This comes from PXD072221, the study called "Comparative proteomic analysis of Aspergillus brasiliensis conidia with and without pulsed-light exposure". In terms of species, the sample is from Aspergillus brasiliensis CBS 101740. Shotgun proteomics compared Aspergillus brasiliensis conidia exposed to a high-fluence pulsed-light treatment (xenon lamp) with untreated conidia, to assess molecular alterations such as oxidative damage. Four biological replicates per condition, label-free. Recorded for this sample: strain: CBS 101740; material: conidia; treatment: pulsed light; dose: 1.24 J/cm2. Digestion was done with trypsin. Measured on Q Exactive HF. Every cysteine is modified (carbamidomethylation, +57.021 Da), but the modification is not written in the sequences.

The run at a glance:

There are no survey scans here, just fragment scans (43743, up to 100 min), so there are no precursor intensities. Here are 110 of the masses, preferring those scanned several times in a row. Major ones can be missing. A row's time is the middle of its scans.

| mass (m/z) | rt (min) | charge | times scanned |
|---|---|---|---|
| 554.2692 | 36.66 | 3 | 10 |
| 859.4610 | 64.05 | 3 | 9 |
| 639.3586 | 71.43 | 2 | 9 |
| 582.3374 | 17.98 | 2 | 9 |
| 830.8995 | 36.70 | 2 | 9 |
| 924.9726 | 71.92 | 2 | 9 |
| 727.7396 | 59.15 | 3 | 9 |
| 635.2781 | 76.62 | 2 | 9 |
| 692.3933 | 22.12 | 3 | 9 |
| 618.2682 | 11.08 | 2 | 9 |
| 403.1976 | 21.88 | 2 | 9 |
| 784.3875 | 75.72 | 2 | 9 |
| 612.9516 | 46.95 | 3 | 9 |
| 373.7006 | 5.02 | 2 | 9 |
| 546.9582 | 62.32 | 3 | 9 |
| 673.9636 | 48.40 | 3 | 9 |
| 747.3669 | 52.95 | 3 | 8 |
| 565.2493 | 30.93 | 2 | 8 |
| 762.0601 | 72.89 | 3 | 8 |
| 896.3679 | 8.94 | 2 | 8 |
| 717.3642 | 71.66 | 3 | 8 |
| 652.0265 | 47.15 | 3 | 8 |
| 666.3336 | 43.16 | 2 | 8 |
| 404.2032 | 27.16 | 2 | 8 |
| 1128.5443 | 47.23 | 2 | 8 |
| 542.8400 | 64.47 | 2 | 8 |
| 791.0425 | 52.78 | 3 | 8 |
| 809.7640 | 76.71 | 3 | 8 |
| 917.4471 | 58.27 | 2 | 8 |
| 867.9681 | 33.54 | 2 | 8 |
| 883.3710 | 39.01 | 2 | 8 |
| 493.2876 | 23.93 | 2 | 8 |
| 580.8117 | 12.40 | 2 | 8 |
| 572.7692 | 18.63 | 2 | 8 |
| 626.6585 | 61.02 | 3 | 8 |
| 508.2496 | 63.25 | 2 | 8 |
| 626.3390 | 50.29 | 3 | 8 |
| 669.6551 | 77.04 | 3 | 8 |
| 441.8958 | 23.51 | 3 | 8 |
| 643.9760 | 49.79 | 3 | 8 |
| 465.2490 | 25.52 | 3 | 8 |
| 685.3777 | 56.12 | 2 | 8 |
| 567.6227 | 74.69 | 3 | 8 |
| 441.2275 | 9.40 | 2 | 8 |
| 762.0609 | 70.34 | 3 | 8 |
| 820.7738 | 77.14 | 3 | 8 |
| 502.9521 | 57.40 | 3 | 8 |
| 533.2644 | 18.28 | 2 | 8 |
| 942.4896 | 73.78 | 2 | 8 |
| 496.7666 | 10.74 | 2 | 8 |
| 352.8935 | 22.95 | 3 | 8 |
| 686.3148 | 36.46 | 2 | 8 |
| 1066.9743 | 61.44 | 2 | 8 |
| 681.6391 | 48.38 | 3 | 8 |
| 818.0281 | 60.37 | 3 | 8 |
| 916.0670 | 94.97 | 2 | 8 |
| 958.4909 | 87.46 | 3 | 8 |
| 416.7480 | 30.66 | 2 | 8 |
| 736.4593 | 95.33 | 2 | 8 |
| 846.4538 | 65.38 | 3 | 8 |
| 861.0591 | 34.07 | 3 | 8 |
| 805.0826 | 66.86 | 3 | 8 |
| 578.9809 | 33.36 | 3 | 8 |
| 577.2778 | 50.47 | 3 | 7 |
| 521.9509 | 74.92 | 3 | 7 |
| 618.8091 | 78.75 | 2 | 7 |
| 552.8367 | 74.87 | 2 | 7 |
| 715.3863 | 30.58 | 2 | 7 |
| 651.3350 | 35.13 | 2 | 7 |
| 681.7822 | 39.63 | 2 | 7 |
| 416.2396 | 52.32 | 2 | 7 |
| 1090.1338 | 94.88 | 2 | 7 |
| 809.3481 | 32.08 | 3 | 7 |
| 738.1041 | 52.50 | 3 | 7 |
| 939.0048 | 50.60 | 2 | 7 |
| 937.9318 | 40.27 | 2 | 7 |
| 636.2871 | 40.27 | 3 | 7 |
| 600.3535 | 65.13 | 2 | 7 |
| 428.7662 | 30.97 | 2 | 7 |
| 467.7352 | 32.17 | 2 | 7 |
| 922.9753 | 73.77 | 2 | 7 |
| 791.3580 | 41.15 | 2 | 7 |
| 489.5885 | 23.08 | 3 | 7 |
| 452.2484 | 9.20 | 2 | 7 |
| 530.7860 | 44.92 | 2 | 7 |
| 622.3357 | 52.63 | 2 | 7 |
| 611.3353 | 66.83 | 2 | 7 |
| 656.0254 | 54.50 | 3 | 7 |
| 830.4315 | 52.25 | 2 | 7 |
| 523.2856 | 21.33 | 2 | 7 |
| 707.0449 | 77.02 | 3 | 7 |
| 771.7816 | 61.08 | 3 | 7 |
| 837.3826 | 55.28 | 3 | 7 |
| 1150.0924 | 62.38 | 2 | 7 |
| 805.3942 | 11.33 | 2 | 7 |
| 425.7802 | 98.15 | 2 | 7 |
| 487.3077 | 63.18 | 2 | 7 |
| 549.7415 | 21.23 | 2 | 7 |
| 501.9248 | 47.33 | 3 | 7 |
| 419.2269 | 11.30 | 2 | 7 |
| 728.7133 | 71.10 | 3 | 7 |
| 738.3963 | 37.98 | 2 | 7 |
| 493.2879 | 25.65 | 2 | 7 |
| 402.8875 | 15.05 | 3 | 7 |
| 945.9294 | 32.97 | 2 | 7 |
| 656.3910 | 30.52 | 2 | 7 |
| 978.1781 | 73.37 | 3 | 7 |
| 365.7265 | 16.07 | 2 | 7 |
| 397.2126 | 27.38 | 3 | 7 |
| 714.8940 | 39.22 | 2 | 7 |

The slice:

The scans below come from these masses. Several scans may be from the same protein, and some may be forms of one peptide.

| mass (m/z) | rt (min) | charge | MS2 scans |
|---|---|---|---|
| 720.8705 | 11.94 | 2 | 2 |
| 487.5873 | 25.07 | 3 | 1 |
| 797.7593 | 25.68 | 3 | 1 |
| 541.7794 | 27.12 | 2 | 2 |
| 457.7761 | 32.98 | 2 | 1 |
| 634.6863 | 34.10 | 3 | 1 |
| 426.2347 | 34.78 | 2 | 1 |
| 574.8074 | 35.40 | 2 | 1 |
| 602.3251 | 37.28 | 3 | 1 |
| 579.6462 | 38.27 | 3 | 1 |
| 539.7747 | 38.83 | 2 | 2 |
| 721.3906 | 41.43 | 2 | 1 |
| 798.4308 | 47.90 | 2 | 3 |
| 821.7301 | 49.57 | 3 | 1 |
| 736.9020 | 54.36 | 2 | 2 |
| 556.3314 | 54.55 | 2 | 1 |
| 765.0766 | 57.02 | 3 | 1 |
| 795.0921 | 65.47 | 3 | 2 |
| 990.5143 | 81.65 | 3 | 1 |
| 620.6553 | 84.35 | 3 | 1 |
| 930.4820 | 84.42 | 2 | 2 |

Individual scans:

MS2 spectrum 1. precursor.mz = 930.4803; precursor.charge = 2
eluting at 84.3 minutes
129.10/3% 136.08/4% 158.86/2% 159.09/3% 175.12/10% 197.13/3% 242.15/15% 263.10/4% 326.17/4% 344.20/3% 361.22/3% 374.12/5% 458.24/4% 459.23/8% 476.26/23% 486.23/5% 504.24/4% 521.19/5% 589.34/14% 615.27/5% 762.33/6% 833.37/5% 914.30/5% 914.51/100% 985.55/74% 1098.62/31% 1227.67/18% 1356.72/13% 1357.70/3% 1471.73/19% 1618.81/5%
Suggested sequence: AGLFDEEIAPVELPGFR (prob. 99%)
Protein: acetyl-CoA C-acetyltransferase (ASPBRDRAFT_54834, A0A1L9UIZ2)
Annotation: y1+ +R (175.12), y4+ +PGF (476.26), y5+ +L (589.34), y8+ +PVE (914.51), y9+ +A (985.55), y10+ +I (1098.62), y11+ +E (1227.67), y12+ +E (1356.72), y13+ +D (1471.73), y14+ +F (1618.81), b3+ +AGL (242.15), b5+ +FD (504.24), b7+ +EE (762.33), y4-NH3+ (459.23), b5-H2O+ (486.23), b6-H2O+ (615.27), internal PV (197.13), internal FD (263.10), internal PVE (326.17), internal DEE (374.12), internal FDEE (521.19)

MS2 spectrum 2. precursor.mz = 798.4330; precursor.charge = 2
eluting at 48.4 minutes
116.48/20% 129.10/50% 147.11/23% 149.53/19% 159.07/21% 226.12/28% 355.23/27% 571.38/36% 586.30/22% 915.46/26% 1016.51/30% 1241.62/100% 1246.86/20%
Suggested sequence: LIQPQTVVMGQEPR (prob. 90%)
Protein: MPN domain-containing protein (ASPBRDRAFT_29736, A0A1L9UM79)
Annotation: y5+ (586.30), y8+ +VVM (915.46), y9+ +T (1016.51), y11+ +PQ (1241.62), b3+ +LIQ (355.23), internal QP (226.12)

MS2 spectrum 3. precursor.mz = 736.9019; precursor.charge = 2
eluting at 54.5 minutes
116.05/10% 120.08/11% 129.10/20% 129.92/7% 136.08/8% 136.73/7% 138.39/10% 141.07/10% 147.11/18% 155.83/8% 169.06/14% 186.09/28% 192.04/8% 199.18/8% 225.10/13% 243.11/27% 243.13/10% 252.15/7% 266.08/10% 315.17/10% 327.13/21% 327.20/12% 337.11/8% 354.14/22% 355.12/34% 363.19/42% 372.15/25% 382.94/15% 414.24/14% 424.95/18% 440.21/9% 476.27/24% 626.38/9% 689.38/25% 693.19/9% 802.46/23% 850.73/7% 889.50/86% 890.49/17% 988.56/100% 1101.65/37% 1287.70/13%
Suggested sequence: ANGEIVSINVISEK (prob. 99%)
Protein: 60S ribosomal protein L20 (ASPBRDRAFT_40340, A0A1L9UTL2)
Annotation: y1+ +K (147.11), y3+ +SE (363.19), y4+ +I (476.27), y6+ +NV (689.38), y7+ +I (802.46), y8+ +S (889.50), y9+ +V (988.56), y10+ +I (1101.65), y12+ +GE (1287.70), b2+ +AN (186.09), b3+ +G (243.11), b4+ +E (372.15), y1-H2O+ (129.10), b2-NH3+ (169.06), b3-H2O+ (225.10), b4-H2O+ (354.14), b4-NH3+ (355.12), internal EI (243.13), internal SIN (315.17), internal INV (327.20), internal VSIN (414.24)

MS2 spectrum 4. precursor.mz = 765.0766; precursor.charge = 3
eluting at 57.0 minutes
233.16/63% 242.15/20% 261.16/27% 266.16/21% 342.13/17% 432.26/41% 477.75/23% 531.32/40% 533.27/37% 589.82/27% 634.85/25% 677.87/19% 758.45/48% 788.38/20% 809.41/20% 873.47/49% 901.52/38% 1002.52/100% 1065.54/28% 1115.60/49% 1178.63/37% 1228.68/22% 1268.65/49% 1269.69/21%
Suggested sequence: KHIEDVSQQLIEDNIVAVSR (prob. 90%)
Protein: MPN domain-containing protein (ASPBRDRAFT_29736, A0A1L9UM79)
Annotation: y4+ (432.26), y5+ +V (531.32), y7+ +NI (758.45), y8+ +D (873.47), y9+ +E (1002.52), y10+ +I (1115.60), y11+ +L (1228.68), b2+ +KH (266.16), b7+ (809.41), b9+ +QQ (1065.54), b9++ (533.27), b10+ +L (1178.63), internal QL (242.15)

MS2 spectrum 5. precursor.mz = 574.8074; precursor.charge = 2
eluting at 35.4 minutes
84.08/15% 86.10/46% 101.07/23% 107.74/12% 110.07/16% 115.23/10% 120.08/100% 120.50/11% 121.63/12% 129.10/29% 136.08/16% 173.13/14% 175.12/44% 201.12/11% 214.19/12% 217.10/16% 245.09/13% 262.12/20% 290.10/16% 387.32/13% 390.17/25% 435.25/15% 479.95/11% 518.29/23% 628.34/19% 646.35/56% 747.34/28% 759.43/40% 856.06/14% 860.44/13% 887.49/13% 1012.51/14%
Suggested sequence: FNQLQETLR (prob. 99%)
Protein: L-type lectin-like domain-containing protein (ASPBRDRAFT_136332, A0A1L9U6E5)
Annotation: y1+ +R (175.12), y4+ +ETL (518.29), y5+ +Q (646.35), y6+ +L (759.43), y7+ +Q (887.49), b2+ +FN (262.12), b3+ +Q (390.17), y5-H2O+ (628.34), y7-H2O++ (435.25), b2-NH3+ (245.09), imm(L/I) (86.10), imm(Q) (101.07), imm(F) (120.08)

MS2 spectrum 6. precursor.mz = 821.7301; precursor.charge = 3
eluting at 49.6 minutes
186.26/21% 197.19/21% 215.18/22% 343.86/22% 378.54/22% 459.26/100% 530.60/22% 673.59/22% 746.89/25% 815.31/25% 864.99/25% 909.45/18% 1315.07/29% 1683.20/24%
Suggested sequence: DGSASNDPAGVEQIQLHAVDPNTK (prob. 60%); alternatively other (prob. 40%)
Protein: Hsp90 chaperone protein kinase-targeting subunit (ASPBRDRAFT_127201, A0A1L9UGQ1), if the peptide is right
Annotation: y4+ (459.26), y13++ (746.89), b9+ (815.31)

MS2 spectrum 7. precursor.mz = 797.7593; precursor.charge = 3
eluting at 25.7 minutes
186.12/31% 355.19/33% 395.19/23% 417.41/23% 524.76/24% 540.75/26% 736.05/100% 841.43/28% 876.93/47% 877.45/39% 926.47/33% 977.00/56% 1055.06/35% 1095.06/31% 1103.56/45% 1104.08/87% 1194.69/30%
Suggested sequence: GKPGVTVAQDDEPKNLNPDKLR (prob. 90%)
Protein: acetyl-CoA C-acetyltransferase (ASPBRDRAFT_54834, A0A1L9UIZ2)
Annotation: y10+ (1194.69), y14++ (841.43), y15++ +A (876.93), y16++ +V (926.47), y17++ +T (977.00), y19++ +GV (1055.06), y20++ +P (1103.56), y20+++ (736.05), b2+ +GK (186.12), y20-NH3++ (1095.06), internal EPK (355.19)

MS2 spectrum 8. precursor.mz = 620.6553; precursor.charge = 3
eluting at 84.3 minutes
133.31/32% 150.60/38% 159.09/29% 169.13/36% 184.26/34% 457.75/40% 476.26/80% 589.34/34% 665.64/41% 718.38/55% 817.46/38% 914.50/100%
The same neutral mass as scan 1, in a different charge state and at about the same time. The peaks in common include scan 1's y4+, y5+ and y8+.
Suggested sequence: AGLFDEEIAPVELPGFR (prob. 90%)
Protein: acetyl-CoA C-acetyltransferase (ASPBRDRAFT_54834, A0A1L9UIZ2)
Annotation: y4+ (476.26), y5+ +L (589.34), y6+ +E (718.38), y7+ +V (817.46), y8+ +P (914.50)

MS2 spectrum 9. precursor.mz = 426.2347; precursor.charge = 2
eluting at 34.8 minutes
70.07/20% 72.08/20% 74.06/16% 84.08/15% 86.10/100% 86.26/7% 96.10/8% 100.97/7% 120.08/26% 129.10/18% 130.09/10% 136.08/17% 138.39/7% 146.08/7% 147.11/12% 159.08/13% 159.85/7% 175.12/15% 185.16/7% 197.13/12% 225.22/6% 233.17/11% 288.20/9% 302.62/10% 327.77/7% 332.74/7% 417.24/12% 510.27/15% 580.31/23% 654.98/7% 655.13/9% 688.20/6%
Suggested sequence: TGLYELR (prob. 98%)
Protein: Ubiquitin carboxyl-terminal hydrolase (ASPBRDRAFT_45288, A0A1L9UE68)
Annotation: y1+ +R (175.12), y2+ +L (288.20), y3+ +E (417.24), y4+ +Y (580.31), b2+ +TG (159.08), a1+ (74.06), imm(L/I) (86.10), imm(Y) (136.08)

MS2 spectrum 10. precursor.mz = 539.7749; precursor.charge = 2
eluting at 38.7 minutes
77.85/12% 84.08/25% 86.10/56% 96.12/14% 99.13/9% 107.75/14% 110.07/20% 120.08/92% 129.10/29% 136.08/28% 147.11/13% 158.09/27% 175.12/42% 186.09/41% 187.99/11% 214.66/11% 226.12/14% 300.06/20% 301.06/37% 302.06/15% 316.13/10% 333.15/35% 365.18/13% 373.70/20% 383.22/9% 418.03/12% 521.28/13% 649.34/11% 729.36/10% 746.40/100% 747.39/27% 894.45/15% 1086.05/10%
Suggested sequence: NAFPQFAQR (prob. 99%)
Protein: Ubiquitin carboxyl-terminal hydrolase (ASPBRDRAFT_45288, A0A1L9UE68)
Annotation: y1+ +R (175.12), y5+ (649.34), y6+ +P (746.40), y6++ (373.70), b2+ +NA (186.09), b3+ +F (333.15), y6-NH3+ (729.36), y6-NH3++ (365.18), b3-NH3+ (316.13), a2+ (158.09), internal PQ (226.12), imm(F) (120.08)

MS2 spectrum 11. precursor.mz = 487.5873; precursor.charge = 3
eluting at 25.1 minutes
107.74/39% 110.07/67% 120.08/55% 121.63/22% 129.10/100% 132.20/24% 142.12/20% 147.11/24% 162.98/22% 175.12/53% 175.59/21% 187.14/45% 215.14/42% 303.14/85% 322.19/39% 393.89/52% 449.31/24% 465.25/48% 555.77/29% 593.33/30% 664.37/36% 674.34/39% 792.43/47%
Suggested sequence: ITTSEHQAGTLFR (prob. 99%)
Protein: Hsp90 chaperone protein kinase-targeting subunit (ASPBRDRAFT_127201, A0A1L9UGQ1)
Annotation: y1+ +R (175.12), y2+ +F (322.19), y5+ +GTL (593.33), y6+ +A (664.37), y7+ +Q (792.43), y8++ +H (465.25), y12++ (674.34), b2+ +IT (215.14), a2+ (187.14), imm(H) (110.07), imm(F) (120.08)

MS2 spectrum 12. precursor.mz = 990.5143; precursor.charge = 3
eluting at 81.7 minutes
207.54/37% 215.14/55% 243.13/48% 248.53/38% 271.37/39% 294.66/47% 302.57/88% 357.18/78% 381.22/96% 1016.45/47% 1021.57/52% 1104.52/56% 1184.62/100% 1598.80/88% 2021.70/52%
Suggested sequence: LENVTVLGDDVTIADEVYVNGGSILPHK at M+2 (prob. 60%); alternatively other (prob. 40%)
Protein: Mannose-1-phosphate guanyltransferase (ASPBRDRAFT_196573, A0A1L9UHB7), if the peptide is right
Annotation: y3+ +PHK (381.22), y10+ (1021.57), y11+ +Y (1184.62), y15+ (1598.80), b2+ +LE (243.13), b3+ +N (357.18), a2+ (215.14)

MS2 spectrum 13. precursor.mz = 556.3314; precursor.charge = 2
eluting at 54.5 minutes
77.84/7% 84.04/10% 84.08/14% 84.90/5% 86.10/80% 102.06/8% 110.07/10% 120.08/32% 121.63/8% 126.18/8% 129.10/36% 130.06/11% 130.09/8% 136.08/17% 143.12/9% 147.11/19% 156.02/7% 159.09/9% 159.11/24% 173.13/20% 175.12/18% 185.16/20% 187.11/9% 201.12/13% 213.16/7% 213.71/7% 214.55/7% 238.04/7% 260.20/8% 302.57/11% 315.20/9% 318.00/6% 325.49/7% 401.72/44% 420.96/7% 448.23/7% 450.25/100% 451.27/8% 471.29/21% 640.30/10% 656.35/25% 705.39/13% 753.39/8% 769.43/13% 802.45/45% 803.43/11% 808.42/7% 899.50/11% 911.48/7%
Suggested sequence: LVPPSFPNIK (prob. 98%)
Protein: Glycerol-3-phosphate dehydrogenase (ASPBRDRAFT_122007, A0A1L9URF5)
Annotation: y1+ +K (147.11), y2+ +I (260.20), y4+ +PN (471.29), y6+ +SF (705.39), y7+ +P (802.45), y7++ (401.72), y8+ +P (899.50), y8++ (450.25), b2+ +LV (213.16), y1-H2O+ (129.10), y1-NH3+ (130.09), a2+ (185.16), imm(K-NH3) (84.08), imm(L/I) (86.10), imm(F) (120.08)

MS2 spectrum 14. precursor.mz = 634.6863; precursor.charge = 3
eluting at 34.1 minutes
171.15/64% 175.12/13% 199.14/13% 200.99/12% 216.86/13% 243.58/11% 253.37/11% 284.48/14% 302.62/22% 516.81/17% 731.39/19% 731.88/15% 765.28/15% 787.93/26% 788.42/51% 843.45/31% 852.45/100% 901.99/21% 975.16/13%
Suggested sequence: VVEIENADSIRRPYIK (prob. 90%)
Protein: 60S ribosomal protein L20 (ASPBRDRAFT_40340, A0A1L9UTL2)
Annotation: y8++ (516.81), y12++ (731.39), y13++ +I (787.93), y14++ +E (852.45), y15++ +V (901.99), b2+ +VV (199.14), y14-H2O++ (843.45), b13-NH3++ (731.88), a2+ (171.15)

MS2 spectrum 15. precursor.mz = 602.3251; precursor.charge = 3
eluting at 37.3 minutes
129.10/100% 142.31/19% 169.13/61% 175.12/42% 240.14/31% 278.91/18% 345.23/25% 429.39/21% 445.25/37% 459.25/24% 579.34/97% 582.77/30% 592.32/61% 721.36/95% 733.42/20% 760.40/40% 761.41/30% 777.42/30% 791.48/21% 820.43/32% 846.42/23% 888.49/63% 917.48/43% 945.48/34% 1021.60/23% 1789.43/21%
Suggested sequence: IDRFVEKPVEFVGNR (prob. 90%)
Protein: Mannose-1-phosphate guanyltransferase (ASPBRDRAFT_196573, A0A1L9UHB7)
Annotation: y1+ +R (175.12), y4+ +VGN (445.25), y5+ +F (592.32), y6+ +E (721.36), y7+ +V (820.43), y8+ +P (917.48), y8++ (459.25), b6+ (760.40), b7+ +K (888.49)

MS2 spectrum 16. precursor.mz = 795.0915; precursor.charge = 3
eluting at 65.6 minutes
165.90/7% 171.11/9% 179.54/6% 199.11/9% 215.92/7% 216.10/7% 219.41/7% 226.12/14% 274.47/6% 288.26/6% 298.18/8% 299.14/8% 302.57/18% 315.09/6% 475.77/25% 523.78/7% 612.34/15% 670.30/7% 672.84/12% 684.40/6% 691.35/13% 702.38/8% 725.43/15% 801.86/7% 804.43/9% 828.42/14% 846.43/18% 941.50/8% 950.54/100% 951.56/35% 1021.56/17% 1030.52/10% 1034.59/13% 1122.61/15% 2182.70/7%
Suggested sequence: TPVGSFLGSLSSQTAPQLGSHAIK (prob. 90%)
Protein: acetyl-CoA C-acetyltransferase (ASPBRDRAFT_54834, A0A1L9UIZ2)
Annotation: y6+ (612.34), y7+ +L (725.43), y9+ +PQ (950.54), y9++ (475.77), y10+ +A (1021.56), y11+ +T (1122.61), b2+ +TP (199.11), b3+ +V (298.18), b7+ (702.38), b9+ +GS (846.43), y16-NH3++ (804.43), b9-H2O+ (828.42), b10-H2O+ (941.50), a2+ (171.11), internal SQ (216.10), internal PQ (226.12)

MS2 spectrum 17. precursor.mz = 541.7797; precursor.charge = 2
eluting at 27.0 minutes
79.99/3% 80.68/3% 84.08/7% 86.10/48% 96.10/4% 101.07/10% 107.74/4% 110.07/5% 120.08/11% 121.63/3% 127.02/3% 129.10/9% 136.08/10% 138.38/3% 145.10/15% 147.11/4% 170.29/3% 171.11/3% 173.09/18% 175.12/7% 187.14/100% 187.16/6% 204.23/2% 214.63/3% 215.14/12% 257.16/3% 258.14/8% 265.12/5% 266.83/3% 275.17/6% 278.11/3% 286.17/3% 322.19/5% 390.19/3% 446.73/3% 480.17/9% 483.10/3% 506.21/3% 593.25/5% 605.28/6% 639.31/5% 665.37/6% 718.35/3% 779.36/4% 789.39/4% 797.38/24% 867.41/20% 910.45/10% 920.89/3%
Suggested sequence: no reliable match

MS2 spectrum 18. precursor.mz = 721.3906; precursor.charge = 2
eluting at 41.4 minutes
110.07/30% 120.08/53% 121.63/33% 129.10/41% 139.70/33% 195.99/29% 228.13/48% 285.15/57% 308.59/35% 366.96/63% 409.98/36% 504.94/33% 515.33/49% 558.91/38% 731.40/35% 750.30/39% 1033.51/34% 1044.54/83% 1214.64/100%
Suggested sequence: VQGINQATDNIIR (prob. 90%)
Protein: L-type lectin-like domain-containing protein (ASPBRDRAFT_136332, A0A1L9U6E5)
Annotation: y4+ (515.33), y6+ +TD (731.40), y9+ +NQA (1044.54), y11+ +GI (1214.64), b2+ +VQ (228.13), b3+ +G (285.15)

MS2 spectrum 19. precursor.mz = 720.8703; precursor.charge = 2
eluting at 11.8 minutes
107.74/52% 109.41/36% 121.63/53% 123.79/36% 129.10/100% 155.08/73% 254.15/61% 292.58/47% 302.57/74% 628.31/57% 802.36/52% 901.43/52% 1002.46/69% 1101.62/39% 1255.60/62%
Suggested sequence: GKPGVTVAQDDEPK (prob. 90%)
Protein: acetyl-CoA C-acetyltransferase (ASPBRDRAFT_54834, A0A1L9UIZ2)
Annotation: y7+ (802.36), y8+ +V (901.43), y9+ +T (1002.46), y12+ +PGV (1255.60), y12++ (628.31), y1-H2O+ (129.10), internal PGV (254.15)

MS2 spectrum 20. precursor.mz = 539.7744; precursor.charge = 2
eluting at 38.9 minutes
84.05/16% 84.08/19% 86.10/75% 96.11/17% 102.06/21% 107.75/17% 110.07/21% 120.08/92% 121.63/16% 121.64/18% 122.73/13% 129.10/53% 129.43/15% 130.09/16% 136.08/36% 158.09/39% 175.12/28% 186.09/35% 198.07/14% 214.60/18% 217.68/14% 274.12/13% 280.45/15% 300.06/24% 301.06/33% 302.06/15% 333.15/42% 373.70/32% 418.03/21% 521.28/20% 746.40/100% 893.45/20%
The same precursor as scan 10 and at about the same time. Shared peaks include scan 10's b2+, b3+, y1+, y6+ and y6++.
Suggested sequence: NAFPQFAQR (prob. 95%)
Protein: Ubiquitin carboxyl-terminal hydrolase (ASPBRDRAFT_45288, A0A1L9UE68)
Annotation: y1+ +R (175.12), y4+ +FAQ (521.28), y6+ +PQ (746.40), y6++ (373.70), y7+ +F (893.45), b2+ +NA (186.09), b3+ +F (333.15), a2+ (158.09), imm(Q-NH3) (84.05), imm(F) (120.08)

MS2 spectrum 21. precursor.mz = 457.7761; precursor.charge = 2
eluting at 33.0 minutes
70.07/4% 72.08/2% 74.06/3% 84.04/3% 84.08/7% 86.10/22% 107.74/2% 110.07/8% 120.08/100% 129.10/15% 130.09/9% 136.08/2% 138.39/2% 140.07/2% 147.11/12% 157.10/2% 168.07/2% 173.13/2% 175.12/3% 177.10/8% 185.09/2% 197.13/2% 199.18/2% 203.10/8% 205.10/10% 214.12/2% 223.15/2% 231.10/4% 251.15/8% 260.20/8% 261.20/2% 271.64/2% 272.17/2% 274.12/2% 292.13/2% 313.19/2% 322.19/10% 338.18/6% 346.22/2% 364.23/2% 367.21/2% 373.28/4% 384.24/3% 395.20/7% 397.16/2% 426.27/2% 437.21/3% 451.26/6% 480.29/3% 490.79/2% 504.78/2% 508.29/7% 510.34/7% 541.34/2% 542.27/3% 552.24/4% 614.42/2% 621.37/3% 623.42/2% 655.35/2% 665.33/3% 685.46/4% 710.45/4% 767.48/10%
Suggested sequence: FGSIHILK (prob. 99%)
Protein: 60S ribosomal protein L20 (ASPBRDRAFT_40340, A0A1L9UTL2)
Annotation: y1+ +K (147.11), y2+ +L (260.20), y3+ +I (373.28), y4+ +H (510.34), y5+ +I (623.42), y6+ +S (710.45), y7+ +G (767.48), y7++ (384.24), b2+ +FG (205.10), b3+ +S (292.13), b5+ +IH (542.27), b5++ (271.64), b6+ +I (655.35), y1-H2O+ (129.10), y1-NH3+ (130.09), b3-H2O+ (274.12), a2+ (177.10), internal IH-CO (223.15), internal IH (251.15), internal SIH (338.18), internal IHI (364.23), internal GSIH (395.20), internal SIHI (451.26), imm(K-NH3) (84.08), imm(L/I) (86.10), imm(H) (110.07), imm(F) (120.08)

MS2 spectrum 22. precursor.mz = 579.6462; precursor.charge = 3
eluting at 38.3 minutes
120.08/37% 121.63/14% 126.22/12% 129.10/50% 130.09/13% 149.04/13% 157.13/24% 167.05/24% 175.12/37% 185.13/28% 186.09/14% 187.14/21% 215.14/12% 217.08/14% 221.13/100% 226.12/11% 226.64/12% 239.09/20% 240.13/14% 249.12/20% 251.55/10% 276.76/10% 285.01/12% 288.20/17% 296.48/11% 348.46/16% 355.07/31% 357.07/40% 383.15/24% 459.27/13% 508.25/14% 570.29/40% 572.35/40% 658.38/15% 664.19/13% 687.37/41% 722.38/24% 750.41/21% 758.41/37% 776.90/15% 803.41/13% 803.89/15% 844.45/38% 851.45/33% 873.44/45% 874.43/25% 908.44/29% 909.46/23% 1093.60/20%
Suggested sequence: LATDSGVNKTGLYELR (prob. 90%)
Protein: Ubiquitin carboxyl-terminal hydrolase (ASPBRDRAFT_45288, A0A1L9UE68)
Annotation: y1+ +R (175.12), y2+ +L (288.20), y6+ (750.41), y7+ +T (851.45), y9+ +NK (1093.60), y14++ (776.90), b2+ +LA (185.13), y15-H2O++ (803.41), a2+ (157.13)

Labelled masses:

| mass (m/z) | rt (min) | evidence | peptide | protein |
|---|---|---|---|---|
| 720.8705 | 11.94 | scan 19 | GKPGVTVAQDDEPK | acetyl-CoA C-acetyltransferase (A0A1L9UIZ2) |
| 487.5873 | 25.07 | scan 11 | ITTSEHQAGTLFR | Hsp90 chaperone protein kinase-targeting subunit (A0A1L9UGQ1) |
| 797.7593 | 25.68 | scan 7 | GKPGVTVAQDDEPKNLNPDKLR | acetyl-CoA C-acetyltransferase (A0A1L9UIZ2) |
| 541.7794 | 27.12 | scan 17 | unknown | - |
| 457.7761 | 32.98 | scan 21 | FGSIHILK | 60S ribosomal protein L20 (A0A1L9UTL2) |
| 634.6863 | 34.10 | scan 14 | VVEIENADSIRRPYIK | 60S ribosomal protein L20 (A0A1L9UTL2) |
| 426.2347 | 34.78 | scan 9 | TGLYELR | Ubiquitin carboxyl-terminal hydrolase (A0A1L9UE68) |
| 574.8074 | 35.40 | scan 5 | FNQLQETLR | L-type lectin-like domain-containing protein (A0A1L9U6E5) |
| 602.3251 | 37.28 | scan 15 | IDRFVEKPVEFVGNR | Mannose-1-phosphate guanyltransferase (A0A1L9UHB7) |
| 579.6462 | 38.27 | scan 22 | LATDSGVNKTGLYELR | Ubiquitin carboxyl-terminal hydrolase (A0A1L9UE68) |
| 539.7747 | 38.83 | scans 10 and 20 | NAFPQFAQR | Ubiquitin carboxyl-terminal hydrolase (A0A1L9UE68) |
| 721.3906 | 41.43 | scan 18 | VQGINQATDNIIR | L-type lectin-like domain-containing protein (A0A1L9U6E5) |
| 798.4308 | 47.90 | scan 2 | LIQPQTVVMGQEPR | MPN domain-containing protein (A0A1L9UM79) |
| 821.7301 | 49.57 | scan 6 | DGSASNDPAGVEQIQLHAVDPNTK (uncertain) | Hsp90 chaperone protein kinase-targeting subunit (A0A1L9UGQ1), if the peptide is right |
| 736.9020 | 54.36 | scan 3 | ANGEIVSINVISEK | 60S ribosomal protein L20 (A0A1L9UTL2) |
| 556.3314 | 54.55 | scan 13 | LVPPSFPNIK | Glycerol-3-phosphate dehydrogenase (A0A1L9URF5) |
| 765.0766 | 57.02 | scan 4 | KHIEDVSQQLIEDNIVAVSR | MPN domain-containing protein (A0A1L9UM79) |
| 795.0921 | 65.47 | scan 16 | TPVGSFLGSLSSQTAPQLGSHAIK | acetyl-CoA C-acetyltransferase (A0A1L9UIZ2) |
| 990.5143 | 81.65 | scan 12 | LENVTVLGDDVTIADEVYVNGGSILPHK at M+2 (uncertain) | Mannose-1-phosphate guanyltransferase (A0A1L9UHB7), if the peptide is right |
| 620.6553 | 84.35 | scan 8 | AGLFDEEIAPVELPGFR | acetyl-CoA C-acetyltransferase (A0A1L9UIZ2) |
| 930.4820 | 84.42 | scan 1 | AGLFDEEIAPVELPGFR | acetyl-CoA C-acetyltransferase (A0A1L9UIZ2) |

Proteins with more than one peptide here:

- Scans 1, 7, 8, 16 and 19: 4 peptides of acetyl-CoA C-acetyltransferase (ASPBRDRAFT_54834, A0A1L9UIZ2). These scans cover residues 15-38 and 196-234 of its 399 residues.
- Scans 2 and 4: 2 peptides of MPN domain-containing protein (ASPBRDRAFT_29736, A0A1L9UM79). These scans cover residues 175-188 and 295-314 of its 342 residues.
- Scans 3, 14 and 21: 3 peptides of 60S ribosomal protein L20 (ASPBRDRAFT_40340, A0A1L9UTL2). These scans cover residues 60-73 and 124-147 of its 179 residues.
- Scans 5 and 18: 2 peptides of L-type lectin-like domain-containing protein (ASPBRDRAFT_136332, A0A1L9U6E5). These scans cover residues 286-298 and 354-362 of its 416 residues.
- Scans 9, 10, 20 and 22: 3 peptides of Ubiquitin carboxyl-terminal hydrolase (ASPBRDRAFT_45288, A0A1L9UE68). These scans cover residues 200-208 and 483-498 of its 574 residues.